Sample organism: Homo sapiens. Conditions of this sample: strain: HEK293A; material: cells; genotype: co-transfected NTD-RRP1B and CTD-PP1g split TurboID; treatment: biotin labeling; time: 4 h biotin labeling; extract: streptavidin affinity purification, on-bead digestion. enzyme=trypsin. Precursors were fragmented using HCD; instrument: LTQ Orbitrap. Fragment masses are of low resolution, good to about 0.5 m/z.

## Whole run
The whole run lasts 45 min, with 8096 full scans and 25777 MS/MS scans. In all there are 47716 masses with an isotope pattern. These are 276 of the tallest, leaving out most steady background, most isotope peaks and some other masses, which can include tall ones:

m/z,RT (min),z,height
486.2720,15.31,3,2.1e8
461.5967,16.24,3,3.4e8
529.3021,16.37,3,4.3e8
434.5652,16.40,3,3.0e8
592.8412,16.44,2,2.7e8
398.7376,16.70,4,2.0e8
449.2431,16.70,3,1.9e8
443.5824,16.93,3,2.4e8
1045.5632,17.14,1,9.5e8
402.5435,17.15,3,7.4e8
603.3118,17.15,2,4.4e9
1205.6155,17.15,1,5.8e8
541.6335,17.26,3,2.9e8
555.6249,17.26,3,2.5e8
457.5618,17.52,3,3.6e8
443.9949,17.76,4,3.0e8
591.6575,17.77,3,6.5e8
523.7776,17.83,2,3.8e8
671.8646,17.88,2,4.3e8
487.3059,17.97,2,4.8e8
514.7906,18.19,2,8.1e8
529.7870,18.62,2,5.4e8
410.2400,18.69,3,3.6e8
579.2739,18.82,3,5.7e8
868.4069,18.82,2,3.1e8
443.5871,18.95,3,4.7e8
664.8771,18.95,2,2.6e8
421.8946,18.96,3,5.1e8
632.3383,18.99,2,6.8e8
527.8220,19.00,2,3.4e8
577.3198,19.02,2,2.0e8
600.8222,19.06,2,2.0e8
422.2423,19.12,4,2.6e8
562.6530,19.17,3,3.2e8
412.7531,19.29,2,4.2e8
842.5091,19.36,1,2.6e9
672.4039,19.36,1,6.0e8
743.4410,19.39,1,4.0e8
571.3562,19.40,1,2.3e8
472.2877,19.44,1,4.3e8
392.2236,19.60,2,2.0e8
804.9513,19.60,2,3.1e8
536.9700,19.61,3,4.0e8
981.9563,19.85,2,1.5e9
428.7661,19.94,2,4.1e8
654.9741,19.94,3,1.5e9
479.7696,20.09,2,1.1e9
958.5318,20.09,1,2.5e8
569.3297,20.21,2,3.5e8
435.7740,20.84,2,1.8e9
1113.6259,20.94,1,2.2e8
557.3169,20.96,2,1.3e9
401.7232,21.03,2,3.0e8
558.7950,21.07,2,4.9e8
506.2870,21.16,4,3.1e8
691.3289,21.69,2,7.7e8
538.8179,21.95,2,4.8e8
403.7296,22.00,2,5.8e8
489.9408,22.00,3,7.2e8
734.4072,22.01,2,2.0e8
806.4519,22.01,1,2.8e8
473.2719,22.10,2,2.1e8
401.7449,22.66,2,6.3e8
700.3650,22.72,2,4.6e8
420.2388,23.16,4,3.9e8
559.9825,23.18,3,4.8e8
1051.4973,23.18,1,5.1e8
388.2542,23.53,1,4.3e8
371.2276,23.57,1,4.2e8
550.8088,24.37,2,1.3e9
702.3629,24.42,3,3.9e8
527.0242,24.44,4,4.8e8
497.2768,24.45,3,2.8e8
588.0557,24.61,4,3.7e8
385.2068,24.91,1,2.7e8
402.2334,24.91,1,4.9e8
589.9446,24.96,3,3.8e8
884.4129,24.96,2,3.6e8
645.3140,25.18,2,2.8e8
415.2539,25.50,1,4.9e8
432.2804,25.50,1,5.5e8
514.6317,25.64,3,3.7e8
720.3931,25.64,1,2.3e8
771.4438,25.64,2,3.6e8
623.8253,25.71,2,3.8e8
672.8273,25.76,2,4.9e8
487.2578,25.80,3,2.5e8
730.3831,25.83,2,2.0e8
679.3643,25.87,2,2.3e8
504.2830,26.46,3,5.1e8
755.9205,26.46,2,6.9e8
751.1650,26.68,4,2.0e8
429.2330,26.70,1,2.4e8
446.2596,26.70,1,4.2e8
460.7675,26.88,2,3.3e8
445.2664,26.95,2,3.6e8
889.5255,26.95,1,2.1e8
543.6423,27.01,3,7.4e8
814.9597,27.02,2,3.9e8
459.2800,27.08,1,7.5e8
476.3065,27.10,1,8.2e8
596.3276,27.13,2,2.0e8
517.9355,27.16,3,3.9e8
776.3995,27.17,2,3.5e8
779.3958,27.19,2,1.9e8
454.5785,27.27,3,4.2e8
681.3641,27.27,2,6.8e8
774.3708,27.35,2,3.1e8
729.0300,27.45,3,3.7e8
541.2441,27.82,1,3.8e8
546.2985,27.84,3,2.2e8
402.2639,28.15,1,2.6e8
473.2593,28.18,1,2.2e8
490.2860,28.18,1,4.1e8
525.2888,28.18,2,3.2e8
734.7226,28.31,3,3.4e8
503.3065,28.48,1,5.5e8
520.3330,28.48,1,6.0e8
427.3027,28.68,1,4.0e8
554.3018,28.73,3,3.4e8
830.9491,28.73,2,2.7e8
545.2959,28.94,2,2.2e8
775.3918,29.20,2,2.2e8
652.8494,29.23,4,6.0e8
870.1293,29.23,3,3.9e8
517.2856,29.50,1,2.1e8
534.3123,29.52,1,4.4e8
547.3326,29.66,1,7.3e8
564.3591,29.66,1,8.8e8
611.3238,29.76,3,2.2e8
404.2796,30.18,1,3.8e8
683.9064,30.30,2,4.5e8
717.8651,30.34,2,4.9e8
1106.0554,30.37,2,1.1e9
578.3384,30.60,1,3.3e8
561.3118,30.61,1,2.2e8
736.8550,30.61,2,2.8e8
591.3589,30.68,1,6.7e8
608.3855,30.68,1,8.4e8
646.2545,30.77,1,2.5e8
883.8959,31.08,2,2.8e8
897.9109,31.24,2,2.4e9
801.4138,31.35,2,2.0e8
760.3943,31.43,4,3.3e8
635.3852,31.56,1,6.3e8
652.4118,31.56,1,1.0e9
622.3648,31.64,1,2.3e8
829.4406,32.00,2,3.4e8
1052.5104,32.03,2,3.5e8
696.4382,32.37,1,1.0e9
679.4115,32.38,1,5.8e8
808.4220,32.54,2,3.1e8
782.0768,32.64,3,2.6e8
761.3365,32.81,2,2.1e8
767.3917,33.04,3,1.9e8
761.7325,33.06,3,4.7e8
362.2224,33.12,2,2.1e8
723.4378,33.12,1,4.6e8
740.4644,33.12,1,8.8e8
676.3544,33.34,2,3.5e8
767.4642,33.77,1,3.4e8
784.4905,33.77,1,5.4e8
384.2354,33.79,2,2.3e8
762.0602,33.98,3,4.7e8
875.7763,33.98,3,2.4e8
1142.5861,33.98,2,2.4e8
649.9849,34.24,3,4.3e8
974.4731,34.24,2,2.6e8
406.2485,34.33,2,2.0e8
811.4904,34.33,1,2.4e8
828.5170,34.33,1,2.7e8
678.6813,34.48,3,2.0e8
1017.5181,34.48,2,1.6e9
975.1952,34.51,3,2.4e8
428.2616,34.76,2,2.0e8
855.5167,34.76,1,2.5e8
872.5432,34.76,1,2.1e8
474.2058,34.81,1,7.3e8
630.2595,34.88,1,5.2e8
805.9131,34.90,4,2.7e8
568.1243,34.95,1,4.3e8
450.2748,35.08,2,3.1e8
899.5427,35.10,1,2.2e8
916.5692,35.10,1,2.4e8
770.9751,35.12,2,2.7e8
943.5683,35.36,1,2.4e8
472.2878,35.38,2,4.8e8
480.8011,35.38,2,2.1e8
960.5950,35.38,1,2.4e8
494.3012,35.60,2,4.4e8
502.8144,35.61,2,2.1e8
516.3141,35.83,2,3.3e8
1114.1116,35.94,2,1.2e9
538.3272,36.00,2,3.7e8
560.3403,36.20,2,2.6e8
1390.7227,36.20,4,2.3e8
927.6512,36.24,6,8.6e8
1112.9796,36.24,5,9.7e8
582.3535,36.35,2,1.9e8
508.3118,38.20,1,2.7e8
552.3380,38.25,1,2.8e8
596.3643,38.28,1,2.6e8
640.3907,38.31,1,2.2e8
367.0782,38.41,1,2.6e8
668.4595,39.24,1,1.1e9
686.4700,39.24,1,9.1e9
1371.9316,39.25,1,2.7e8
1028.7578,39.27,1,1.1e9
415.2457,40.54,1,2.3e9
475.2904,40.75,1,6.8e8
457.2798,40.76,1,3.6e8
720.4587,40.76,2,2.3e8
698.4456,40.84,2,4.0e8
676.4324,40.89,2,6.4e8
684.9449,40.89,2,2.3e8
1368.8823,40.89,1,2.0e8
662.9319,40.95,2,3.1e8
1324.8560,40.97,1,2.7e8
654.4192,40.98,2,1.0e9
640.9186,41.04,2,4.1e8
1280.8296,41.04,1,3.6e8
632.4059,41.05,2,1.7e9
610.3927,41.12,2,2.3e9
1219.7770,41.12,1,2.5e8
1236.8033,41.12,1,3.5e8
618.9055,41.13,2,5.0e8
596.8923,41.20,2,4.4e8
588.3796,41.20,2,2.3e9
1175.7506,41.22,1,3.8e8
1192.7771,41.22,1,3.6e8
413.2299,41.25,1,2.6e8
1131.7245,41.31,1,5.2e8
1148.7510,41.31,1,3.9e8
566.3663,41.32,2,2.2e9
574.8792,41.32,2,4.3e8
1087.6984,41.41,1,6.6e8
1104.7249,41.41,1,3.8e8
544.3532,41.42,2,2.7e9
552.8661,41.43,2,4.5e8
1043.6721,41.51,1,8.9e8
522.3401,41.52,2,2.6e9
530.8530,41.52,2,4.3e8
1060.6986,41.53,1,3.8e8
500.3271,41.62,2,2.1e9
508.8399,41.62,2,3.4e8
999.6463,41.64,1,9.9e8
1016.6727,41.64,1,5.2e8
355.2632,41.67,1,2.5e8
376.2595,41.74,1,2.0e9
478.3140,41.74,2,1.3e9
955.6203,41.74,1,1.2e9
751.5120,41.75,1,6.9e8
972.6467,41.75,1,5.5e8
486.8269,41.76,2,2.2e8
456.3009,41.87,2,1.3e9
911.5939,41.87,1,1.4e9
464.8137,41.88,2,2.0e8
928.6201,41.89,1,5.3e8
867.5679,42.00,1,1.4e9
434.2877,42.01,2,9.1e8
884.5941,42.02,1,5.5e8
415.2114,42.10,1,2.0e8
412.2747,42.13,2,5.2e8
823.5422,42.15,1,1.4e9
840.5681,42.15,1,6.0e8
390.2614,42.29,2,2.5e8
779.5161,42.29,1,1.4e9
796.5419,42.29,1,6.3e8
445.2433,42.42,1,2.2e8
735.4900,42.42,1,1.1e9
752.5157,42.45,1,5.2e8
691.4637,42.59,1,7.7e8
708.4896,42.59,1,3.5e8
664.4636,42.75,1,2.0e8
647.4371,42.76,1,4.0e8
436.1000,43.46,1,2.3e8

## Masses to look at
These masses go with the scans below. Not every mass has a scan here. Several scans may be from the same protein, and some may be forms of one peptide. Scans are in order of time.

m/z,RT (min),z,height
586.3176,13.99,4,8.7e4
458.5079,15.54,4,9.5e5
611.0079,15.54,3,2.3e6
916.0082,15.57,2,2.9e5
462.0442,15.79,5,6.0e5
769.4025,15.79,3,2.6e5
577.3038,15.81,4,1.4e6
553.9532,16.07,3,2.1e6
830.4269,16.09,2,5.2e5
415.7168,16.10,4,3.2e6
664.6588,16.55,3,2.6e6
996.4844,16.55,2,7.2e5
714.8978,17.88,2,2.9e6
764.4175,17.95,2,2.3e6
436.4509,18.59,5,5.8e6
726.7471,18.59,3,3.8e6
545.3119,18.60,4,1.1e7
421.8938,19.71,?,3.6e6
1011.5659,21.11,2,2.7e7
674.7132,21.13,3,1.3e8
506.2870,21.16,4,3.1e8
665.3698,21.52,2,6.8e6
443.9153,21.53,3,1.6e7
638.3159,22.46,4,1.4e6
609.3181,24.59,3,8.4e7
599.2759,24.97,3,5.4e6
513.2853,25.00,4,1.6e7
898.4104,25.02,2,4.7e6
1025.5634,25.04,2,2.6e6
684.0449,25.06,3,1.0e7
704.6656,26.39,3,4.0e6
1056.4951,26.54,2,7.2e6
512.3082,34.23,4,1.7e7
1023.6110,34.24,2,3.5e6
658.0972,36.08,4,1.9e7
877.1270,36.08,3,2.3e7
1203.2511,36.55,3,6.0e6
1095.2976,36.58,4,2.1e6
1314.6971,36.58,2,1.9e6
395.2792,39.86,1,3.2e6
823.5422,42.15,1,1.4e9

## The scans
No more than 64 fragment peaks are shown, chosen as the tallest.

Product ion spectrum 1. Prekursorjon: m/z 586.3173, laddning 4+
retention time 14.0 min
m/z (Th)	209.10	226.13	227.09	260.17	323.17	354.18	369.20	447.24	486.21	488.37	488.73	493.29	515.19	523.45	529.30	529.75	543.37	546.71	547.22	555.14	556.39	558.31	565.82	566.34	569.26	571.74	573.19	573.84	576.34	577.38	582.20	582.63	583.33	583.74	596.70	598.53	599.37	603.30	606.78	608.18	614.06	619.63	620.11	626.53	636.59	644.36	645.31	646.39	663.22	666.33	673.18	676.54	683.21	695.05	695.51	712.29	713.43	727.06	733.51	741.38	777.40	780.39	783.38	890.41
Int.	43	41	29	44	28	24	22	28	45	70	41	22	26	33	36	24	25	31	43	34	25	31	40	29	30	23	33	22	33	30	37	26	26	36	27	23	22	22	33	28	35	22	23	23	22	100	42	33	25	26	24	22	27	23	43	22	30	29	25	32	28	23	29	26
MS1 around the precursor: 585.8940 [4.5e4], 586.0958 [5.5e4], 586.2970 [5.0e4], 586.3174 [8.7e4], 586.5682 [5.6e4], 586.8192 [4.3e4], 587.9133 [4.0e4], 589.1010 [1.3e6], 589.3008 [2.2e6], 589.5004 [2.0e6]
Peptide: HAQKPSQPKQPPKDSTTPEIK (confidence 0.99)
Fragment annotation:
260.17 y2
486.21 y4
890.41 y8
558.31 y10^2
606.78 y11^2
783.38 y14^2
712.29 y19^3
209.10 b2
777.40 b7
565.82 b10^2
663.22 b12^2
727.06 b13^2
523.45 b14^3
569.26 y5-H2O
447.24 b4-H2O

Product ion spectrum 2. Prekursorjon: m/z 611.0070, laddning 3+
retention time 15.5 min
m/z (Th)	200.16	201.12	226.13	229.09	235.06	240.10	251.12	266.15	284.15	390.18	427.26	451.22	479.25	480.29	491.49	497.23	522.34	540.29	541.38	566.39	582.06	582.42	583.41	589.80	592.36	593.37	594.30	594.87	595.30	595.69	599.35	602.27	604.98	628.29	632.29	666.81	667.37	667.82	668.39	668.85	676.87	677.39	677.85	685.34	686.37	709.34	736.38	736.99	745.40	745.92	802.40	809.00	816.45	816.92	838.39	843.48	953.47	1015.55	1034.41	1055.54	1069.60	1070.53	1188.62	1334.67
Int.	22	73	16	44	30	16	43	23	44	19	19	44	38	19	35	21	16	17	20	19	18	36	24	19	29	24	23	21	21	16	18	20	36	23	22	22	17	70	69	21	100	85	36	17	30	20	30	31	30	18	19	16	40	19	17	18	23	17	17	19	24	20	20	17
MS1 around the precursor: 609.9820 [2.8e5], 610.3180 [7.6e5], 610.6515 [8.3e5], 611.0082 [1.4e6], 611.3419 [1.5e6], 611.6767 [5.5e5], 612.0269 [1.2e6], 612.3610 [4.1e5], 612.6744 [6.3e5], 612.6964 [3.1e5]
Peptide: DLLHPSLEEEKKKHK (confidence 0.99)
Fragment annotation:
284.15 y2
540.29 y4
668.39 y5
1055.54 y8
628.29 y10^2
676.87 y11^2
745.40 y12^2
802.40 y13^2
229.09 b2
479.25 b4
240.10 b4^2
1034.41 b9
582.42 b10^2
266.15 y2-H2O
522.34 y4-H2O
201.12 a2
604.98 precursor-H2O^3

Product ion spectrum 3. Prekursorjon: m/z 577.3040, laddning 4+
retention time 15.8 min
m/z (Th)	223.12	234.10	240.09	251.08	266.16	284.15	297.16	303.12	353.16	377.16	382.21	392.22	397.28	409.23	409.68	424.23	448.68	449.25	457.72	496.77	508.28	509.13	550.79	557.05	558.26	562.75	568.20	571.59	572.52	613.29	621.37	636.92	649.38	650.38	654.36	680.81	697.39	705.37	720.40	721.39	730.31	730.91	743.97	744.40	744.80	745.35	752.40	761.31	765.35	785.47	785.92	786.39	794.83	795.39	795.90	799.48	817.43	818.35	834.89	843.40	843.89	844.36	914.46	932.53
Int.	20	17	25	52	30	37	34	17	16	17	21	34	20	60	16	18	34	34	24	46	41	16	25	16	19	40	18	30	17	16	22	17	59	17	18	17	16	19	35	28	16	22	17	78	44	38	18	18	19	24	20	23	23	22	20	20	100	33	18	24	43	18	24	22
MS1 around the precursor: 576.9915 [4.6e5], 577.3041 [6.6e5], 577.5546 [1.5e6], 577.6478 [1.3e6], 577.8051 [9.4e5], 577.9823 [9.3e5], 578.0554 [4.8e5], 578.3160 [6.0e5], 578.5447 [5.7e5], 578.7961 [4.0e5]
Peptide: LHKEIPETTRTSQMQELHK (confidence 0.99)
Fragment annotation:
284.15 y2
397.28 y3
654.36 y5
785.47 y6
730.31 y12^2
794.83 y13^2
843.89 y14^2
562.75 y14^3
251.08 b2
508.28 b4
621.37 b5
424.23 b7^2
697.39 b12^2
761.31 b13^2
266.16 y2-H2O
223.12 a2
509.13 b4 iso1

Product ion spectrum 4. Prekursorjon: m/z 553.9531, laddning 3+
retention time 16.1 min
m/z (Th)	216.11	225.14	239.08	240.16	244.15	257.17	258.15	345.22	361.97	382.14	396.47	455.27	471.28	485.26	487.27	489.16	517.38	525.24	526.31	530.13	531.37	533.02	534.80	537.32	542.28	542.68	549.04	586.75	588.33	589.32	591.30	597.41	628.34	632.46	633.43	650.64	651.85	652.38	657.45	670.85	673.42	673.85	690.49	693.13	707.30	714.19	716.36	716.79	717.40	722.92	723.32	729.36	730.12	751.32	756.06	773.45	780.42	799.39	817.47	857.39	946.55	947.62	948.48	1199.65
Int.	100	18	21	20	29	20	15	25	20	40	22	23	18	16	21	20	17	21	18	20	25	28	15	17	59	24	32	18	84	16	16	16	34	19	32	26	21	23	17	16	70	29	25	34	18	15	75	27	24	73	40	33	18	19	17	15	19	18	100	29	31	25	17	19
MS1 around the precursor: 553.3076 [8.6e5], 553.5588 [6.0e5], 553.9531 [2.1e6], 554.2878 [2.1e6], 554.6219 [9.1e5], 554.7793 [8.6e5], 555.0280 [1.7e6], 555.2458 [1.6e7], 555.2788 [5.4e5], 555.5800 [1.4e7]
Peptide: SQVFDHETKGSVAVR (confidence 0.99)
Fragment annotation:
345.22 y3
531.37 y5
588.33 y6
716.36 y7
817.47 y8
946.55 y9
542.28 y10^2
673.42 y12^2
722.92 y13^2
525.24 y14^3
216.11 b2
257.17 y2-NH3
589.32 y6 iso1

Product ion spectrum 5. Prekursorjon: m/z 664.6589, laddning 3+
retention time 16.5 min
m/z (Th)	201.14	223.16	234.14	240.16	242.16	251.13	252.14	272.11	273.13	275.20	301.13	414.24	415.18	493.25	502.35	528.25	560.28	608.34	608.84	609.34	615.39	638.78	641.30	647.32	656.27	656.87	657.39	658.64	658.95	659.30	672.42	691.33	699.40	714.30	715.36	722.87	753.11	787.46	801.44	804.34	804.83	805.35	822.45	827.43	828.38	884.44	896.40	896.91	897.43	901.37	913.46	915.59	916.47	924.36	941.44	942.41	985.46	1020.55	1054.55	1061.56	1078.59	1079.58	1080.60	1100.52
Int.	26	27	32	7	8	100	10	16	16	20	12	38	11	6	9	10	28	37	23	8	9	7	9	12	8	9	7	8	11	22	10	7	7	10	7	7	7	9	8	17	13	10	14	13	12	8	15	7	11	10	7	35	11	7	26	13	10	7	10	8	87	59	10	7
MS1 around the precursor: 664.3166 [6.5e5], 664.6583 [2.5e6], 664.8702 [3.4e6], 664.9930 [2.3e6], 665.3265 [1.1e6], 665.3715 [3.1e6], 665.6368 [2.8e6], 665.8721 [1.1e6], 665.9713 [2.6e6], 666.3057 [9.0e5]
Peptide: TVAIYSEQDTGQMHRQK (confidence 0.99)
Fragment annotation:
275.20 y2
699.40 y5
827.43 y6
884.44 y7
985.46 y8
493.25 y8^2
1100.52 y9
722.87 y12^2
804.34 y13^2
896.40 y15^2
201.14 b2
272.11 b3
647.32 b12^2
414.24 y6^2 or y3-NH3
658.95 precursor-H2O^3

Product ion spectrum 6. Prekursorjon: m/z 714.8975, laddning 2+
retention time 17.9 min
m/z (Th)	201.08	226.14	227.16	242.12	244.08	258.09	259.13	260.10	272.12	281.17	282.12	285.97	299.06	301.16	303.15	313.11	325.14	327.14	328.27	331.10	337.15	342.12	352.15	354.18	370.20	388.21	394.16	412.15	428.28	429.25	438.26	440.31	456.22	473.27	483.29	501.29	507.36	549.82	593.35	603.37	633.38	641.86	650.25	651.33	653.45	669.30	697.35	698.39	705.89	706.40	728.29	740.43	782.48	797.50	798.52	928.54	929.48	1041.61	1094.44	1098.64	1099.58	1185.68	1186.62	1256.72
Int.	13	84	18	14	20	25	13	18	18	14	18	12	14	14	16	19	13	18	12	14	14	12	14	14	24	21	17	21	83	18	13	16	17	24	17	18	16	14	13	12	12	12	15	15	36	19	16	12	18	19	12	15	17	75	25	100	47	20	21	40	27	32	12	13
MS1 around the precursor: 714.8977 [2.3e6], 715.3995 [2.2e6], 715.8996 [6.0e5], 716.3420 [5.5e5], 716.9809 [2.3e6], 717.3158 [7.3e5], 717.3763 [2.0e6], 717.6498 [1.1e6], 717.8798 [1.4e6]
Peptide: ATASGIMGSPKPAIK (confidence 0.99)
Fragment annotation:
260.10 y2
428.28 y4
653.45 y6
740.43 y7
797.50 y8
928.54 y9
1041.61 y10
1098.64 y11
1185.68 y12
593.35 y12^2
1256.72 y13
244.08 b3
388.21 b5
501.29 b6
226.14 b3-H2O
313.11 b4-H2O
370.20 b5-H2O
483.29 b6-H2O
303.15 a4
473.27 a6
331.10 b4 or y3
549.82 y11^2 or b12^2
705.89 precursor-H2O^2
429.25 y4 iso1
798.52 y8 iso1
929.48 y9 iso1
1099.58 y11 iso1
1186.62 y12 iso1

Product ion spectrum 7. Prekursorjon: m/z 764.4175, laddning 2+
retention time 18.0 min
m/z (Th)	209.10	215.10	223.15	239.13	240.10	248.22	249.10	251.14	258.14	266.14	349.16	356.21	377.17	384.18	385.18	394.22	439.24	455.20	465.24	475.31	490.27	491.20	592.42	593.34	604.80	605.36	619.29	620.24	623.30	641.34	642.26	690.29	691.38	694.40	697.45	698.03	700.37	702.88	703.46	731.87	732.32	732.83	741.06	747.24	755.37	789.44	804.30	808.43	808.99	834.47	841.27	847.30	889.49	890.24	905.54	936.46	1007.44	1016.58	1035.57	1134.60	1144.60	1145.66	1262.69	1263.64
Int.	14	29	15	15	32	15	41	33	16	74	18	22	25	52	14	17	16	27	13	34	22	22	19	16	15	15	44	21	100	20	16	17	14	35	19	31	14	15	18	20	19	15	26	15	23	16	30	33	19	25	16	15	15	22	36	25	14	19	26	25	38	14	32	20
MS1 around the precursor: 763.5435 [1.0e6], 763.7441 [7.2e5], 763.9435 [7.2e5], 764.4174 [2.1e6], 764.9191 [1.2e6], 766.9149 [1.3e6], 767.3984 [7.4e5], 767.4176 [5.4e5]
Peptide: HQKVVEIAPAAHLD (confidence 0.99)
Fragment annotation:
384.18 y3
455.20 y4
623.30 y6
694.40 y7
936.46 y9
1035.57 y10
1134.60 y11
1262.69 y12
266.14 b2
394.22 b3
592.42 b5
834.47 b7
905.54 b8
1144.60 b11
698.03 b13^2
789.44 y8-H2O
249.10 b2-NH3
377.17 b3-NH3
475.31 b4-H2O
703.46 b6-H2O
465.24 a4
755.37 precursor-H2O^2
385.18 y3 iso1
1145.66 b11 iso1

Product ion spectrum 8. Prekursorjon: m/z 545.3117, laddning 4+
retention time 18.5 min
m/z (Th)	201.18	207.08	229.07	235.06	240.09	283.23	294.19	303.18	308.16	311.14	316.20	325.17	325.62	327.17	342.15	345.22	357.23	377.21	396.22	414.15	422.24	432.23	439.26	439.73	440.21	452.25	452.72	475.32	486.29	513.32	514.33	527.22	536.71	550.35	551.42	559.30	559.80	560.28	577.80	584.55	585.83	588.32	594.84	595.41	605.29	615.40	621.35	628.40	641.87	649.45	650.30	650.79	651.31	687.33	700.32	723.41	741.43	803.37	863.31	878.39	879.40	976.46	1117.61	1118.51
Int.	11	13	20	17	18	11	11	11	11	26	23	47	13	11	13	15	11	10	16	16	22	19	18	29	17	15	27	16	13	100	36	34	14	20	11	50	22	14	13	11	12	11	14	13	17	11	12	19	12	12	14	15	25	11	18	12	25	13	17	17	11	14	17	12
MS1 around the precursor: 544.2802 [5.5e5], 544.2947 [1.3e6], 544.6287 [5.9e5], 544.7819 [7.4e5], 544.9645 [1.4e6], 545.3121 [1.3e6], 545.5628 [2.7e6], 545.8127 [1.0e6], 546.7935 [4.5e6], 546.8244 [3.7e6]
Peptide: RHQKVVEIAPAAHLDPQLR (confidence 0.99)
Fragment annotation:
513.32 y4
628.40 y5
741.43 y6
475.32 y8^2
1117.61 y10
559.30 y10^2
594.84 y11^2
294.19 b2
422.24 b3
550.35 b4
649.45 b5
325.17 b5^2
439.26 b7^2
615.40 b11^2
650.79 b12^2
723.41 y6-H2O
514.33 y4 iso1
1118.51 y10 iso1

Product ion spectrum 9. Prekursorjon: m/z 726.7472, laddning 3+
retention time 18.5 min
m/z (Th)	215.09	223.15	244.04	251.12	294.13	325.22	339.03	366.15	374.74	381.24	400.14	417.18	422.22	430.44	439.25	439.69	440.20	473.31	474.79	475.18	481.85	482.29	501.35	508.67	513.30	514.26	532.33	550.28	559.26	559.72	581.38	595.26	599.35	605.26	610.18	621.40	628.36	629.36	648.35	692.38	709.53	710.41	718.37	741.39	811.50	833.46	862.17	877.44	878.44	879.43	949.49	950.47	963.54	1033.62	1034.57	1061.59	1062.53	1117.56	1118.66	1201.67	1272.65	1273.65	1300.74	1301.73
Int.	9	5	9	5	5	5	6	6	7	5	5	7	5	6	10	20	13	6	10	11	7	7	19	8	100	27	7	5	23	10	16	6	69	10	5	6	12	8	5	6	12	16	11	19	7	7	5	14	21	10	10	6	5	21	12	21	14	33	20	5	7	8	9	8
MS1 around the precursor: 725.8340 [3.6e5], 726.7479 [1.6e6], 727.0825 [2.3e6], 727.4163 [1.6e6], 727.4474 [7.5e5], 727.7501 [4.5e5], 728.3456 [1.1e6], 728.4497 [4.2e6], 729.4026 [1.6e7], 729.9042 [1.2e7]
Same neutral mass as scan 8, in a different charge state and at about the same time. Recurring here: scan 8's b7^2, y4, y5, y6, y8^2, y10, y10^2 and y11^2.
Peptide: RHQKVVEIAPAAHLDPQLR (confidence 0.99)
Fragment annotation:
513.30 y4
628.36 y5
741.39 y6
878.44 y7
440.20 y7^2
949.49 y8
475.18 y8^2
1117.56 y10
559.26 y10^2
595.26 y11^2
294.13 b2
422.22 b3
550.28 b4
325.22 b5^2
374.74 b6^2
877.44 b7
439.25 b7^2
1061.59 b9
1300.74 b12
833.46 b15^2
532.33 b4-H2O
710.41 b13-H2O^2
621.40 a5
514.26 y4 iso1
879.43 y7 iso1
950.47 y8 iso1
1062.53 b9 iso1
1118.66 y10 iso1

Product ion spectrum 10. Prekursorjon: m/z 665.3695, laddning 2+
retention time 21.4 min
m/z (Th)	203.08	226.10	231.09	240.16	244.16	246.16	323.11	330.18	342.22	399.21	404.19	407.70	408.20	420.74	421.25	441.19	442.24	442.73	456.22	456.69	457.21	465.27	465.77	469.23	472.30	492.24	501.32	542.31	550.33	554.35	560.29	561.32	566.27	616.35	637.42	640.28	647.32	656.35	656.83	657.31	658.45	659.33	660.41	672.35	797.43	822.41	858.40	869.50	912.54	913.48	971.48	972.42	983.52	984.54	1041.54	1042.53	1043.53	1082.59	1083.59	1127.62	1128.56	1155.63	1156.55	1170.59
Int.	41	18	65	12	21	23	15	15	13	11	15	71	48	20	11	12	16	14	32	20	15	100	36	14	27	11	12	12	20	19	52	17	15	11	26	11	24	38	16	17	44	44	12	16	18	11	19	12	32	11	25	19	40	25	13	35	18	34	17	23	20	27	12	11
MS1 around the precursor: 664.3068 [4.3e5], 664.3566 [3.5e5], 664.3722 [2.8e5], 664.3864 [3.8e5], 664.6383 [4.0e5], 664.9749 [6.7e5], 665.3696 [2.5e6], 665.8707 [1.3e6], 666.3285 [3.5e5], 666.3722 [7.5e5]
Peptide: VMVAN(deam)RGEIAIR (confidence 0.99)
Fragment annotation:
472.30 y4
658.45 y6
407.70 y7^2
465.27 y8^2
550.33 y10^2
231.09 b2
330.18 b3
672.35 b6
858.40 b8
971.48 b9
1042.53 b10
1155.63 b11
342.22 y3-NH3
797.43 y7-NH3
983.52 y9-NH3
1082.59 y10-NH3
203.08 a2
1127.62 a11
656.35 precursor-H2O^2
972.42 b9 iso1
984.54 y9-NH3 iso1
1043.53 b10 iso1
1083.59 y10-NH3 iso1
1156.55 b11 iso1

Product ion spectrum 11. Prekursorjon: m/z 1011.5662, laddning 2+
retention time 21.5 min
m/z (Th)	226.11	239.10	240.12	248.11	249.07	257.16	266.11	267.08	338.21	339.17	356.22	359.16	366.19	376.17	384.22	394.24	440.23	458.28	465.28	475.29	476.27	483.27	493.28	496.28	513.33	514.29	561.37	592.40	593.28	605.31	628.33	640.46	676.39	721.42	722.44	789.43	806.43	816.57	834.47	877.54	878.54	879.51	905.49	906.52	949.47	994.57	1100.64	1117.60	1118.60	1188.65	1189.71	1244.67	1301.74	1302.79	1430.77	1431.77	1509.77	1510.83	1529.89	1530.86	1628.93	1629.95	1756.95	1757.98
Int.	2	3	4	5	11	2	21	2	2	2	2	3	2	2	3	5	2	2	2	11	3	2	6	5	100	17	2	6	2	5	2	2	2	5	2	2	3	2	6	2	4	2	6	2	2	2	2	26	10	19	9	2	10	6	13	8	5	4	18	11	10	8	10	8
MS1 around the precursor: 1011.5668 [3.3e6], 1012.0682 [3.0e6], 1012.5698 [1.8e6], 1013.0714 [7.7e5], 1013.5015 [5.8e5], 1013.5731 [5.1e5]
Relative to scan 8, the neutral mass is about 156.10 Da lighter. The peaks in common include scan 8's y4, y5 and y10. Shifted by that mass: that scan's b3 to 266.11 (b2 here), b4 to 394.24 (b3 here), b5 to 493.28 (b4 here).
Peptide: HQKVVEIAPAAHLDPQLR (confidence 0.99)
Fragment annotation:
513.33 y4
628.33 y5
878.54 y7
949.47 y8
1117.60 y10
1188.65 y11
1301.74 y12
1430.77 y13
1529.89 y14
1628.93 y15
1756.95 y16
266.11 b2
394.24 b3
493.28 b4
592.40 b5
721.42 b6
834.47 b7
905.49 b8
1509.77 b14
496.28 y4-NH3
1100.64 y10-NH3
248.11 b2-H2O
249.07 b2-NH3
376.17 b3-H2O
475.29 b4-H2O
816.57 b7-H2O
366.19 a3
465.28 a4
877.54 a8
514.29 y4 iso1
593.28 b5 iso1
722.44 b6 iso1
879.51 y7 iso1
906.52 b8 iso1
1118.60 y10 iso1
1189.71 y11 iso1
1302.79 y12 iso1
1431.77 y13 iso1
1510.83 b14 iso1
1530.86 y14 iso1
1629.95 y15 iso1
1757.98 y16 iso1

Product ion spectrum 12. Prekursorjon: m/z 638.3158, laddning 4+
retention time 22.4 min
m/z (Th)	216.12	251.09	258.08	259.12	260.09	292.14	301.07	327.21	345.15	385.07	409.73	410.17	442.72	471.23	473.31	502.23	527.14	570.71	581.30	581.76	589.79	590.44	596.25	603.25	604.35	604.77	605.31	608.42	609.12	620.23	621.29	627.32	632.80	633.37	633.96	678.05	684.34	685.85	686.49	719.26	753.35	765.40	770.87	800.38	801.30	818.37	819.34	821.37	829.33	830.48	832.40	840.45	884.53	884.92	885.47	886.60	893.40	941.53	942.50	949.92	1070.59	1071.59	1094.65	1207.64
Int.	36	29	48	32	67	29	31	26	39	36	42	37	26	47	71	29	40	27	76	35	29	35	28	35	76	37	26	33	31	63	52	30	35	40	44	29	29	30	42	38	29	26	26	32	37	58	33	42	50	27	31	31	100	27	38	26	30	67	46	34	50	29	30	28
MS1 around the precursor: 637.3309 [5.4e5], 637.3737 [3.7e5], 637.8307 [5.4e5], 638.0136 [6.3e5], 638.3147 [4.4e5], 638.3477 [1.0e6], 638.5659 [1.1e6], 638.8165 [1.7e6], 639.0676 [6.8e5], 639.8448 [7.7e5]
Peptide: SKEEYQQTWYHEGPNSLKVAR (confidence 0.99)
Fragment annotation:
473.31 y4
884.53 y8
442.72 y8^2
941.53 y9
1070.59 y10
1207.64 y11
604.35 y11^2
685.85 y12^2
829.33 y14^2
596.25 y15^3
216.12 b2
765.40 b6
327.21 y3-H2O or b3-H2O
345.15 b3 or y3
884.92 y15-NH3^2 or y15-H2O^2
893.40 b7 or y15^2
633.96 precursor-H2O^4
942.50 y9 iso1
1071.59 y10 iso1

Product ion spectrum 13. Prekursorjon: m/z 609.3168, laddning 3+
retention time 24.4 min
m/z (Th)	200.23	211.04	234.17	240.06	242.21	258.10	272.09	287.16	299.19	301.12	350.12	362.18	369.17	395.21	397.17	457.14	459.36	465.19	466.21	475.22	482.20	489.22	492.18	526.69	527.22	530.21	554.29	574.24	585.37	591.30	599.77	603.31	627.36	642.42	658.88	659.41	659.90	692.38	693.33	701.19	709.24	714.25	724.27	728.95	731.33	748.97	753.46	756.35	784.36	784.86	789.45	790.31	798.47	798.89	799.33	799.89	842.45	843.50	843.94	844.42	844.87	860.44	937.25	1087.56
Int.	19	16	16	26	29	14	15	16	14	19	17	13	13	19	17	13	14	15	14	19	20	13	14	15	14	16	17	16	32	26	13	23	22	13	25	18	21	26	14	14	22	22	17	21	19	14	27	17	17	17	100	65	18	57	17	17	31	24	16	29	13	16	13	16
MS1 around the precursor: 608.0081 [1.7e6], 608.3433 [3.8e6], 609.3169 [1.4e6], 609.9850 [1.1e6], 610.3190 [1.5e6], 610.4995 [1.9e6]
Peptide: AAVQKELSDMDYLKSK (confidence 0.98)
Fragment annotation:
234.17 y2
362.18 y3
475.22 y4
753.46 y6
728.95 y12^2
842.45 y14^2
242.21 b3
627.36 b6

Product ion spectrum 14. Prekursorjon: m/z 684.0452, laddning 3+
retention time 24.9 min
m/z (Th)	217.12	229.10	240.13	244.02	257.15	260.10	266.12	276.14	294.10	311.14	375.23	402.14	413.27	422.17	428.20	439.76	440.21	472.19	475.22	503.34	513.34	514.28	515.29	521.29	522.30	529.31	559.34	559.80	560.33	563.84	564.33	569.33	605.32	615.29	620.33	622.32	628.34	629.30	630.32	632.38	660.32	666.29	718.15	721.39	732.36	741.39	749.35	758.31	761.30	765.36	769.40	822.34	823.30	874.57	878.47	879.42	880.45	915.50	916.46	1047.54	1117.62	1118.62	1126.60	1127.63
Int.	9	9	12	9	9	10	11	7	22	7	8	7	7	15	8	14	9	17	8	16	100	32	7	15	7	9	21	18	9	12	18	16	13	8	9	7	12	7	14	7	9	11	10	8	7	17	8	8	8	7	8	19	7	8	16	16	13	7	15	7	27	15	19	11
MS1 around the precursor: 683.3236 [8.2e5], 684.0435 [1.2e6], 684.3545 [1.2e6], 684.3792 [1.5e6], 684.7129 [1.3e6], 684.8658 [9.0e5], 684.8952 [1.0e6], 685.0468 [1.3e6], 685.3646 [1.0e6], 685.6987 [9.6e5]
Against scan 11, the neutral mass is about 28.00 Da heavier. Recurring here: scan 11's y4, y5, y7 and y10. Moved by the same mass: scan 11's b2 to 294.10, b3 to 422.17, b4 to 521.29, b5 to 620.33, b6 to 749.35.
Peptide: (fo)-HQKVVEIAPAAHLDPQLR (confidence 0.85)
Fragment annotation:
513.34 y4
257.15 y4^2
628.34 y5
741.39 y6
878.47 y7
439.76 y7^2
1117.62 y10
559.34 y10^2
765.36 y14^2
294.10 b2
422.17 b3
521.29 b4
620.33 b5
749.35 b6
375.23 b6^2
769.40 b14^2
276.14 b2-H2O
503.34 b4-H2O
732.36 b6-NH3
915.50 b8-H2O
916.46 b8-NH3
266.12 a2
721.39 a6
475.22 y8^2 or b13^3
514.28 y4 iso1
1118.62 y10 iso1

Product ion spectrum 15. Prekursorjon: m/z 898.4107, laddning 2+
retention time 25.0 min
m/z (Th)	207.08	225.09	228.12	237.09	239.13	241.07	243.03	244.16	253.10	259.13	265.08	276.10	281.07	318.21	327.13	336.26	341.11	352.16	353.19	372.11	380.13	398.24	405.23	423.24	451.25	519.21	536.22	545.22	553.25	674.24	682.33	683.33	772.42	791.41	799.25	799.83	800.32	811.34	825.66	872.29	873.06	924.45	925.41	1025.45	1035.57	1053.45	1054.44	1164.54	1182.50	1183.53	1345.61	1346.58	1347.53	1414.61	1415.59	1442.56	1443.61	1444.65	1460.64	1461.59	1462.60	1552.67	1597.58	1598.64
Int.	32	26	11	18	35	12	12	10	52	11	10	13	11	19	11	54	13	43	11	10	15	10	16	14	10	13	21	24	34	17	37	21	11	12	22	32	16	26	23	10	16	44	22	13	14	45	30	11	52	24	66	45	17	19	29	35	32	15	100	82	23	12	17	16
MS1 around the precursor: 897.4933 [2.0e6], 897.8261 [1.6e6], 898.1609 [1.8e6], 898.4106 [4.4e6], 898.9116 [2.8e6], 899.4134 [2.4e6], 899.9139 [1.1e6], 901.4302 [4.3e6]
Peptide: VVHS(fo)YEELEENYTR (confidence 0.90)
Fragment annotation:
276.10 y2
553.25 y4
682.33 y5
811.34 y6
924.45 y7
1053.45 y8
1182.50 y9
1345.61 y10
1460.64 y11
1597.58 y12
799.83 y12^2
336.26 b3
451.25 b4
872.29 b7
259.13 y2-NH3
536.22 y4-NH3
1035.57 y8-H2O
1164.54 y9-H2O
318.21 b3-H2O
423.24 a4
683.33 y5 iso1
925.41 y7 iso1
1054.44 y8 iso1
1183.53 y9 iso1
1346.58 y10 iso1
1461.59 y11 iso1
1598.64 y12 iso1

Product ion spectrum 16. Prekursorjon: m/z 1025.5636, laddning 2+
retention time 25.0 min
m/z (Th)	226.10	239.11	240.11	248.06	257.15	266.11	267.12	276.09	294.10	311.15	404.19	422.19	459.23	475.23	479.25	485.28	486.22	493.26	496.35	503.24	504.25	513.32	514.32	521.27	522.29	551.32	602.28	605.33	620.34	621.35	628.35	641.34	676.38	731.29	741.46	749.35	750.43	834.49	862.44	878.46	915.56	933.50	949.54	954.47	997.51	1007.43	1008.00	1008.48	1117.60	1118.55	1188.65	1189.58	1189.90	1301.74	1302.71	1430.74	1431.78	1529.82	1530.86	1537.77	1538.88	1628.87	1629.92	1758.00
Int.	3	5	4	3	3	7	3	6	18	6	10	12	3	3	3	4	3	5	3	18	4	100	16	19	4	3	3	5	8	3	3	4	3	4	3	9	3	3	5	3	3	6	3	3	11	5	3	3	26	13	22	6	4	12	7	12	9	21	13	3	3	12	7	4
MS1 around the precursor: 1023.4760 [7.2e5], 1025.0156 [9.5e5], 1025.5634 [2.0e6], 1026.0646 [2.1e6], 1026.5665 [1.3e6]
Same neutral mass as scan 14, at another charge and at about the same time. Shared peaks include scan 14's b4, b5, b6, y4, y5, y6, y7 and y10.
Peptide: (fo)-HQKVVEIAPAAHLDPQLR (confidence 0.75) or HQK(fo)VVEIAPAAHLDPQLR (confidence 0.10)
Fragment annotation, assuming the first:
513.32 y4
628.35 y5
741.46 y6
878.46 y7
949.54 y8
1117.60 y10
1188.65 y11
1301.74 y12
1430.74 y13
1529.82 y14
1628.87 y15
294.10 b2
422.19 b3
521.27 b4
620.34 b5
749.35 b6
862.44 b7
933.50 b8
1537.77 b14
496.35 y4-NH3
276.09 b2-H2O
404.19 b3-H2O
503.24 b4-H2O
602.28 b5-H2O
731.29 b6-H2O
915.56 b8-H2O
266.11 a2
493.26 a4
834.49 a7
514.32 y4 iso1
522.29 b4 iso1
621.35 b5 iso1
750.43 b6 iso1
1118.55 y10 iso1
1189.58 y11 iso1
1302.71 y12 iso1
1431.78 y13 iso1
1530.86 y14 iso1
1629.92 y15 iso1

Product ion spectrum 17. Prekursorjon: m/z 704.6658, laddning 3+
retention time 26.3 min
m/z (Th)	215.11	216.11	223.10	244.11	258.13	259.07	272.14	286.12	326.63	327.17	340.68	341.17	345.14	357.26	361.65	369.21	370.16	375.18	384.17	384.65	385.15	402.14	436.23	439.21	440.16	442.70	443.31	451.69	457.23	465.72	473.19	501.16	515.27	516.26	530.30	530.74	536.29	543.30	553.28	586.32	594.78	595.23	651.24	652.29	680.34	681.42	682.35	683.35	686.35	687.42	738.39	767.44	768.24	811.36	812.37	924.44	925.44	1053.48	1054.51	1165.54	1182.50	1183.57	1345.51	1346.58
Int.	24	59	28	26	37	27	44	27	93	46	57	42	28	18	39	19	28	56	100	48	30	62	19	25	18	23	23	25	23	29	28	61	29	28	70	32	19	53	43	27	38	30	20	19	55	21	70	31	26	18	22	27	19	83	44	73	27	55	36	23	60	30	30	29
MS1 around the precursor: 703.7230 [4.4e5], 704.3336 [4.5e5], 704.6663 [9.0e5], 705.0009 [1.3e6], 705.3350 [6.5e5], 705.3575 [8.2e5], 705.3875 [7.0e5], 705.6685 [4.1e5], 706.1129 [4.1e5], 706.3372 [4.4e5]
Against scan 15, this peptide measures about 316.17 Da heavier. Recurring here: that scan's y4, y5, y6, y7, y8, y9 and y10. Shifted by that mass: that scan's b4 to 767.44 (b7 here).
Peptide: GMRVVHSYEELEENYTR (confidence 0.99)
Fragment annotation:
439.21 y3
553.28 y4
682.35 y5
811.36 y6
924.44 y7
1053.48 y8
1182.50 y9
1345.51 y10
345.14 b3
223.10 b4^2
543.30 b5
272.14 b5^2
680.34 b6
340.68 b6^2
767.44 b7
384.17 b7^2
465.72 b8^2
530.30 b9^2
594.78 b10^2
651.24 b11^2
536.29 y4-NH3
1165.54 y9-NH3
327.17 b3-H2O
515.27 a5
457.23 b8-NH3^2 or b8-H2O^2
681.42 b6 iso1
683.35 y5 iso1
812.37 y6 iso1
925.44 y7 iso1
1054.51 y8 iso1
1183.57 y9 iso1
1346.58 y10 iso1

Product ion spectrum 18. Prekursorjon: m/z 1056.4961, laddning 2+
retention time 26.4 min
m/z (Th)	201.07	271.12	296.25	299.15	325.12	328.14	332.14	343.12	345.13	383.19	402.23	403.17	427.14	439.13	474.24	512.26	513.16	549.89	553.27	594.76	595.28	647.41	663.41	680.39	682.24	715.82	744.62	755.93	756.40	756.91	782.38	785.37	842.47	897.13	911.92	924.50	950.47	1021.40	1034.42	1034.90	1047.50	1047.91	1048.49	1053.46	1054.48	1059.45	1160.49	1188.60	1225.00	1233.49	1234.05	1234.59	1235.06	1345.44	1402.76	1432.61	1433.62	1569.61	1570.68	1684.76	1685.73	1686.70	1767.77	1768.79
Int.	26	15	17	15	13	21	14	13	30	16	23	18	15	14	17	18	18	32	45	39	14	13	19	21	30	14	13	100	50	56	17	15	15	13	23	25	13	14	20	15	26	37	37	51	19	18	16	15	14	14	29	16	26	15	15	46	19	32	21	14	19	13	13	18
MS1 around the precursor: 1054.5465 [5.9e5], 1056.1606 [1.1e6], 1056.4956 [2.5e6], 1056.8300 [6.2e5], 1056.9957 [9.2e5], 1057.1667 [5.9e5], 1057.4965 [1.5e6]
Same neutral mass as scan 17, at another charge and at about the same time. Recurring here: scan 17's b6, b10^2, y3, y4, y5, y7, y8 and y10.
Peptide: GMRVVHSYEELEENYTR (confidence 0.99)
Fragment annotation:
439.13 y3
553.27 y4
682.24 y5
924.50 y7
1053.46 y8
1345.44 y10
1432.61 y11
1569.61 y12
785.37 y12^2
1767.77 y14
345.13 b3
680.39 b6
1059.45 b9
1188.60 b10
594.76 b10^2
715.82 b12^2
328.14 b3-NH3
427.14 b4-NH3
663.41 b6-NH3
1160.49 a10
1047.91 precursor-H2O^2
1054.48 y8 iso1
1433.62 y11 iso1
1570.68 y12 iso1
1768.79 y14 iso1

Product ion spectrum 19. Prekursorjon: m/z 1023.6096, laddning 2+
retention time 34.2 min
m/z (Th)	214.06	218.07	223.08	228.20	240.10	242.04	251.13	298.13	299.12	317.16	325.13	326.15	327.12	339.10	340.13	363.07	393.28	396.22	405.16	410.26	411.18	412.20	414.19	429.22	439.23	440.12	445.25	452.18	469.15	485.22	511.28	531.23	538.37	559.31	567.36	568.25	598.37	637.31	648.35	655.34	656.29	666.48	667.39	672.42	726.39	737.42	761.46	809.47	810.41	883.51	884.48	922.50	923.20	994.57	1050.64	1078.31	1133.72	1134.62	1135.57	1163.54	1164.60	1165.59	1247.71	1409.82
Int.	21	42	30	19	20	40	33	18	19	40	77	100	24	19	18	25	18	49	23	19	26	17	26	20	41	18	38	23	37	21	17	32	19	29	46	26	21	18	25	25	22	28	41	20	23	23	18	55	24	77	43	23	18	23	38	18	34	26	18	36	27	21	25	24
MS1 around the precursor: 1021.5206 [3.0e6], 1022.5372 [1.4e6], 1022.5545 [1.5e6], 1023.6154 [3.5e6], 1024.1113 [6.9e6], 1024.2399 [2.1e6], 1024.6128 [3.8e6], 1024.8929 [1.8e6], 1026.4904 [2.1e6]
Peptide: GLAPVQAYLHIPDIIKVAK (confidence 0.99)
Fragment annotation:
218.07 y2
317.16 y3
445.25 y4
883.51 y8
1133.72 y10
567.36 y10^2
1409.82 y12
242.04 b3
339.10 b4
637.31 b7
1050.64 b10
1163.54 b11
299.12 y3-H2O
214.06 a3
410.26 a5
538.37 a6
884.48 y8 iso1
1134.62 y10 iso1
1164.60 b11 iso1

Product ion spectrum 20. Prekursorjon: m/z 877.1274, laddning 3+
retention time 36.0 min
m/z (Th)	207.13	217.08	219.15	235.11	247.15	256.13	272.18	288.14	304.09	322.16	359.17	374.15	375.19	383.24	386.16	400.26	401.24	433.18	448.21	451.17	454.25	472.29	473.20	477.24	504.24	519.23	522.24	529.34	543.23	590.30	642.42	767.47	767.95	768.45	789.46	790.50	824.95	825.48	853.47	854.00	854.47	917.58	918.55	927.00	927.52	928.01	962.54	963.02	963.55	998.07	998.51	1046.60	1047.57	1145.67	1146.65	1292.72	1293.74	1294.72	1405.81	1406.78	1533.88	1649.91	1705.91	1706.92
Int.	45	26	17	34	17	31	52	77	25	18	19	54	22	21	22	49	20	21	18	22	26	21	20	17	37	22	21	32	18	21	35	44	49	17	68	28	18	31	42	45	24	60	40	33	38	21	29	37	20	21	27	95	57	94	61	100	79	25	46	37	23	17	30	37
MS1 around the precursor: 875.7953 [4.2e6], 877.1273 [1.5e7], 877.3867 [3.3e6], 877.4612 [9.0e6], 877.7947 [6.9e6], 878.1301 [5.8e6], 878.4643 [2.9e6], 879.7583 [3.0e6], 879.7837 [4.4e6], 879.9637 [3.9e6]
Peptide: AYSEALAAFGN(deam)GALFVEKFIEKPR (confidence 0.95)
Fragment annotation:
272.18 y2
400.26 y3
529.34 y4
642.42 y5
789.46 y6
917.58 y7
1046.60 y8
1145.67 y9
1292.72 y10
1405.81 y11
1533.88 y13
767.47 y13^2
824.95 y14^2
1705.91 y15
853.47 y15^2
927.00 y16^2
963.02 y17^2
998.51 y18^2
235.11 b2
322.16 b3
451.17 b4
522.24 b5
383.24 y3-NH3
217.08 b2-H2O
304.09 b3-H2O
433.18 b4-H2O
504.24 b5-H2O
207.13 a2
790.50 y6 iso1
918.55 y7 iso1
1047.57 y8 iso1
1146.65 y9 iso1
1293.74 y10 iso1
1406.78 y11 iso1
1706.92 y15 iso1

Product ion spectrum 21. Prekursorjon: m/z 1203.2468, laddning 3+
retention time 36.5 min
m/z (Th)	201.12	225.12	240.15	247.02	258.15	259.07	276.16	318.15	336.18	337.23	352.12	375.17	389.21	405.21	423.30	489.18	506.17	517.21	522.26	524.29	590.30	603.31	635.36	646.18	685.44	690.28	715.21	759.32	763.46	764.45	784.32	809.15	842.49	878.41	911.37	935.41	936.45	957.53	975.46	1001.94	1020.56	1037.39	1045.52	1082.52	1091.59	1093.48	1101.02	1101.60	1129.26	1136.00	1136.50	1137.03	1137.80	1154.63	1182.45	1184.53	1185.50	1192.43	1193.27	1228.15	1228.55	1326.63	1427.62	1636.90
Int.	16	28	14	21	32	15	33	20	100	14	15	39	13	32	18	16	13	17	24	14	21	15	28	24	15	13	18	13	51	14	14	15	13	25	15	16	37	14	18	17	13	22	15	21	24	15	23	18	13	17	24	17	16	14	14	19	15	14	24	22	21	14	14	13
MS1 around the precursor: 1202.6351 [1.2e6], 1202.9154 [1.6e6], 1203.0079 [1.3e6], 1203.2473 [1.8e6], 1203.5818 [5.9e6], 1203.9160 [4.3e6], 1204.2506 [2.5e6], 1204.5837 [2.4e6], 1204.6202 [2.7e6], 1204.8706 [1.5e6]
Peptide: VVHSYEELEENYTRAYSEALAAFGN(deam)GALFVEK (confidence 0.95)
Fragment annotation:
276.16 y2
375.17 y3
522.26 y4
635.36 y5
763.46 y7
878.41 y8
935.41 y9
1082.52 y10
1326.63 y24^2
1636.90 y29^2
336.18 b3
423.30 b4
715.21 b6
957.53 b8
1136.00 b19^2
1192.43 b20^2
1228.15 b21^2
1154.63 b31^3
258.15 y2-H2O
405.21 b4-H2O
318.15 b3-H2O or y5^2
1091.59 b18-H2O^2 or y29^3
764.45 y7 iso1

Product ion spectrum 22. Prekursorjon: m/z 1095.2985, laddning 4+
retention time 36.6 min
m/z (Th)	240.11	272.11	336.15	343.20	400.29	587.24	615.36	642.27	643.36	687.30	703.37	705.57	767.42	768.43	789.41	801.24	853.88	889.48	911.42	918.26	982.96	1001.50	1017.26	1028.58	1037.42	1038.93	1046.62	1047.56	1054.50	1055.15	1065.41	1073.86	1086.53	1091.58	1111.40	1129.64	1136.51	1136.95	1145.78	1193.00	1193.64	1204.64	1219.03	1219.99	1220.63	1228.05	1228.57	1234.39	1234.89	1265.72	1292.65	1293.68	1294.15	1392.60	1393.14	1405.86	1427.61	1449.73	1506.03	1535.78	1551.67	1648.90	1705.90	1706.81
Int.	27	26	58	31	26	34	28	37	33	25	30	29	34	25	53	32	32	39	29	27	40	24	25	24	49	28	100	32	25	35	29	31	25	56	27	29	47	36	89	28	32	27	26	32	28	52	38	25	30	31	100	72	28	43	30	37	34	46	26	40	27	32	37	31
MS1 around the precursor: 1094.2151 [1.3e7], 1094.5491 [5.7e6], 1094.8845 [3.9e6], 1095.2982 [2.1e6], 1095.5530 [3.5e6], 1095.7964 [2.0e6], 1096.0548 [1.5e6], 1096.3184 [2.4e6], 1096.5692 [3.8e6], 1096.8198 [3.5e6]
Against scan 21, the neutral mass is about 770.45 Da heavier. Recurring here: scan 21's b3 and b21^2. Moved by the same mass: that scan's y2 to 1046.62 (y8 here), y3 to 1145.78 (y9 here), y4 to 1292.65 (y10 here), y5 to 1405.86 (y11 here), y8 to 1648.90 (y14 here).
Peptide: VVHSYEELEENYTRAYSEALAAFGN(deam)GALFVEKFIEKPR (confidence 0.55) or VVHSYEELEEN(deam)YTRAYSEALAAFGNGALFVEKFIEKPR (confidence 0.20)
Fragment annotation, assuming the first:
272.11 y2
400.29 y3
642.27 y5
789.41 y6
1046.62 y8
1145.78 y9
1292.65 y10
1405.86 y11
767.42 y13^2
1648.90 y14
1705.90 y15
1054.50 y19^2
1393.14 y25^2
1017.26 y27^3
336.15 b3
1086.53 b9
1136.51 b19^2
1193.00 b20^2
1228.05 b21^2
1028.58 y8-H2O
1219.03 b21-H2O^2
687.30 a6
703.37 y19^3 or y11^2
1047.56 y8 iso1
1293.68 y10 iso1
1706.81 y15 iso1

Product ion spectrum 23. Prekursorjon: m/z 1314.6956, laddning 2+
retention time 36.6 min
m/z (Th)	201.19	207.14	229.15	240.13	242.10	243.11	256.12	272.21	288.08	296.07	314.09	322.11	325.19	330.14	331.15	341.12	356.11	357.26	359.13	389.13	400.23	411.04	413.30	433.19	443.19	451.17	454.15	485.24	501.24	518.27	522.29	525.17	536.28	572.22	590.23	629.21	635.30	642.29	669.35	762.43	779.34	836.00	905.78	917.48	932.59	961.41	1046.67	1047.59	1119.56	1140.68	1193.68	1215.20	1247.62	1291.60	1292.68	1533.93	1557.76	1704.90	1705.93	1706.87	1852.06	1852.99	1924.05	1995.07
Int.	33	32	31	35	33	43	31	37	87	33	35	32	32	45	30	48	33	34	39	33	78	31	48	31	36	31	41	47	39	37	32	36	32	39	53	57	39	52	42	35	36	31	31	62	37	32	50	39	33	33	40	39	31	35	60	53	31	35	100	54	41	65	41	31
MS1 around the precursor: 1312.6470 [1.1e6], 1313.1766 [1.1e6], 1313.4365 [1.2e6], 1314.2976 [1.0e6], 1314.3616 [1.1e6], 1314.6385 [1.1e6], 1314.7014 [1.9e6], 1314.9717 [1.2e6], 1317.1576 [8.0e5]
Compared with scan 20, the neutral mass is about 0.98 Da lighter. The peaks in common include that scan's b5, y2, y3, y5, y7, y8, y10 and y13.
Peptide: AYSEALAAFGNGALFVEKFIEKPR (confidence 0.99)
Fragment annotation:
272.21 y2
400.23 y3
642.29 y5
917.48 y7
1046.67 y8
1292.68 y10
1533.93 y13
1704.90 y15
1852.06 y16
322.11 b3
451.17 b4
522.29 b5
635.30 b6
433.19 b4-H2O
207.14 a2
1047.59 y8 iso1

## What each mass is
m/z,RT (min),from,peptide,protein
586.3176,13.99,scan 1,HAQKPSQPKQPPKDSTTPEIK,RBM19
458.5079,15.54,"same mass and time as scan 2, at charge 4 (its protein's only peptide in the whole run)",DLLHPSLEEEKKKHK,RPS27L (rests on one peptide)
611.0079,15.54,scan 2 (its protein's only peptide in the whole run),DLLHPSLEEEKKKHK,RPS27L (rests on one peptide)
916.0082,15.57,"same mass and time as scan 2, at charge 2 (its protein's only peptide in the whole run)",DLLHPSLEEEKKKHK,RPS27L (rests on one peptide)
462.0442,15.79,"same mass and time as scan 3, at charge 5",LHKEIPETTRTSQMQELHK,PRPF4
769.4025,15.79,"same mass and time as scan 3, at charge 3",LHKEIPETTRTSQMQELHK,PRPF4
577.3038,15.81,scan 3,LHKEIPETTRTSQMQELHK,PRPF4
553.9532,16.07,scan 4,SQVFDHETKGSVAVR,RBM19
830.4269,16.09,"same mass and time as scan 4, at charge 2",SQVFDHETKGSVAVR,RBM19
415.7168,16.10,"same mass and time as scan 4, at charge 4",SQVFDHETKGSVAVR,RBM19
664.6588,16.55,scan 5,TVAIYSEQDTGQMHRQK,PC
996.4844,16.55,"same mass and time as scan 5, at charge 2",TVAIYSEQDTGQMHRQK,PC
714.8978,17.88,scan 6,ATASGIMGSPKPAIK,MCM10
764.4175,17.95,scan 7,HQKVVEIAPAAHLD,PC
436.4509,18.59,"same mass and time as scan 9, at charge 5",RHQKVVEIAPAAHLDPQLR,PC
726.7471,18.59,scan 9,RHQKVVEIAPAAHLDPQLR,PC
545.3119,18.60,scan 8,RHQKVVEIAPAAHLDPQLR,PC
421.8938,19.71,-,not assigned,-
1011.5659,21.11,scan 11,HQKVVEIAPAAHLDPQLR,PC
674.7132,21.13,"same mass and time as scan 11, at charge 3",HQKVVEIAPAAHLDPQLR,PC
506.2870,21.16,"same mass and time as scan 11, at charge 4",HQKVVEIAPAAHLDPQLR,PC
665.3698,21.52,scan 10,VMVAN(deam)RGEIAIR,PC
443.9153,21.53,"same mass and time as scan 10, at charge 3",VMVAN(deam)RGEIAIR,PC
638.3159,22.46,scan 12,SKEEYQQTWYHEGPNSLKVAR,PRPF4
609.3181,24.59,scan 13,AAVQKELSDMDYLKSK,RBM19
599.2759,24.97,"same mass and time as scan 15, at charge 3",VVHS(fo)YEELEENYTR,PC
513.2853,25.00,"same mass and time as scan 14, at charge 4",(fo)-HQKVVEIAPAAHLDPQLR,PC
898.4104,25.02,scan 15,VVHS(fo)YEELEENYTR,PC
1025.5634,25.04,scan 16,(fo)-HQKVVEIAPAAHLDPQLR (site uncertain),PC
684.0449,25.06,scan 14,(fo)-HQKVVEIAPAAHLDPQLR,PC
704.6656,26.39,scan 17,GMRVVHSYEELEENYTR,PC
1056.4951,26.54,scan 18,GMRVVHSYEELEENYTR,PC
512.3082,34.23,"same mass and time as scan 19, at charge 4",GLAPVQAYLHIPDIIKVAK,PC
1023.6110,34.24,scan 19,GLAPVQAYLHIPDIIKVAK,PC
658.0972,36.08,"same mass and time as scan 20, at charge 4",AYSEALAAFGN(deam)GALFVEKFIEKPR,PC
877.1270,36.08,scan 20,AYSEALAAFGN(deam)GALFVEKFIEKPR,PC
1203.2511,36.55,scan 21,VVHSYEELEENYTRAYSEALAAFGN(deam)GALFVEK,PC
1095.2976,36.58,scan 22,VVHSYEELEENYTRAYSEALAAFGN(deam)GALFVEKFIEKPR (uncertain),"PC, if the peptide is right"
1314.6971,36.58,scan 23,AYSEALAAFGNGALFVEKFIEKPR,PC
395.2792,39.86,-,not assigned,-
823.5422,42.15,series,"probably an ethoxylated polymer, in a series 44.026 Da apart in neutral mass",-

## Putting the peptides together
- Scans 1, 4 and 13: 3 peptides of Probable RNA-binding protein 19 (RBM19, Q9Y4C8). These scans cover residues 92-112, 199-214 and 537-551 of its 960 residues.
- Scans 3 and 12: 2 peptides of U4/U6 small nuclear ribonucleoprotein Prp4 (PRPF4, O43172). These scans cover residues 158-178 and 198-216 of its 522 residues.
- Scans 5, 7, 8, 9, 10, 11, 14, 15, 16, 17, 18, 19, 20, 21 and 23: 10 peptides of Pyruvate carboxylase, mitochondrial (PC, P11498). These scans cover residues 40-51, 63-79, 89-107, 203-243 and 270-288 of its 1178 residues. Scan 22 may belong here too.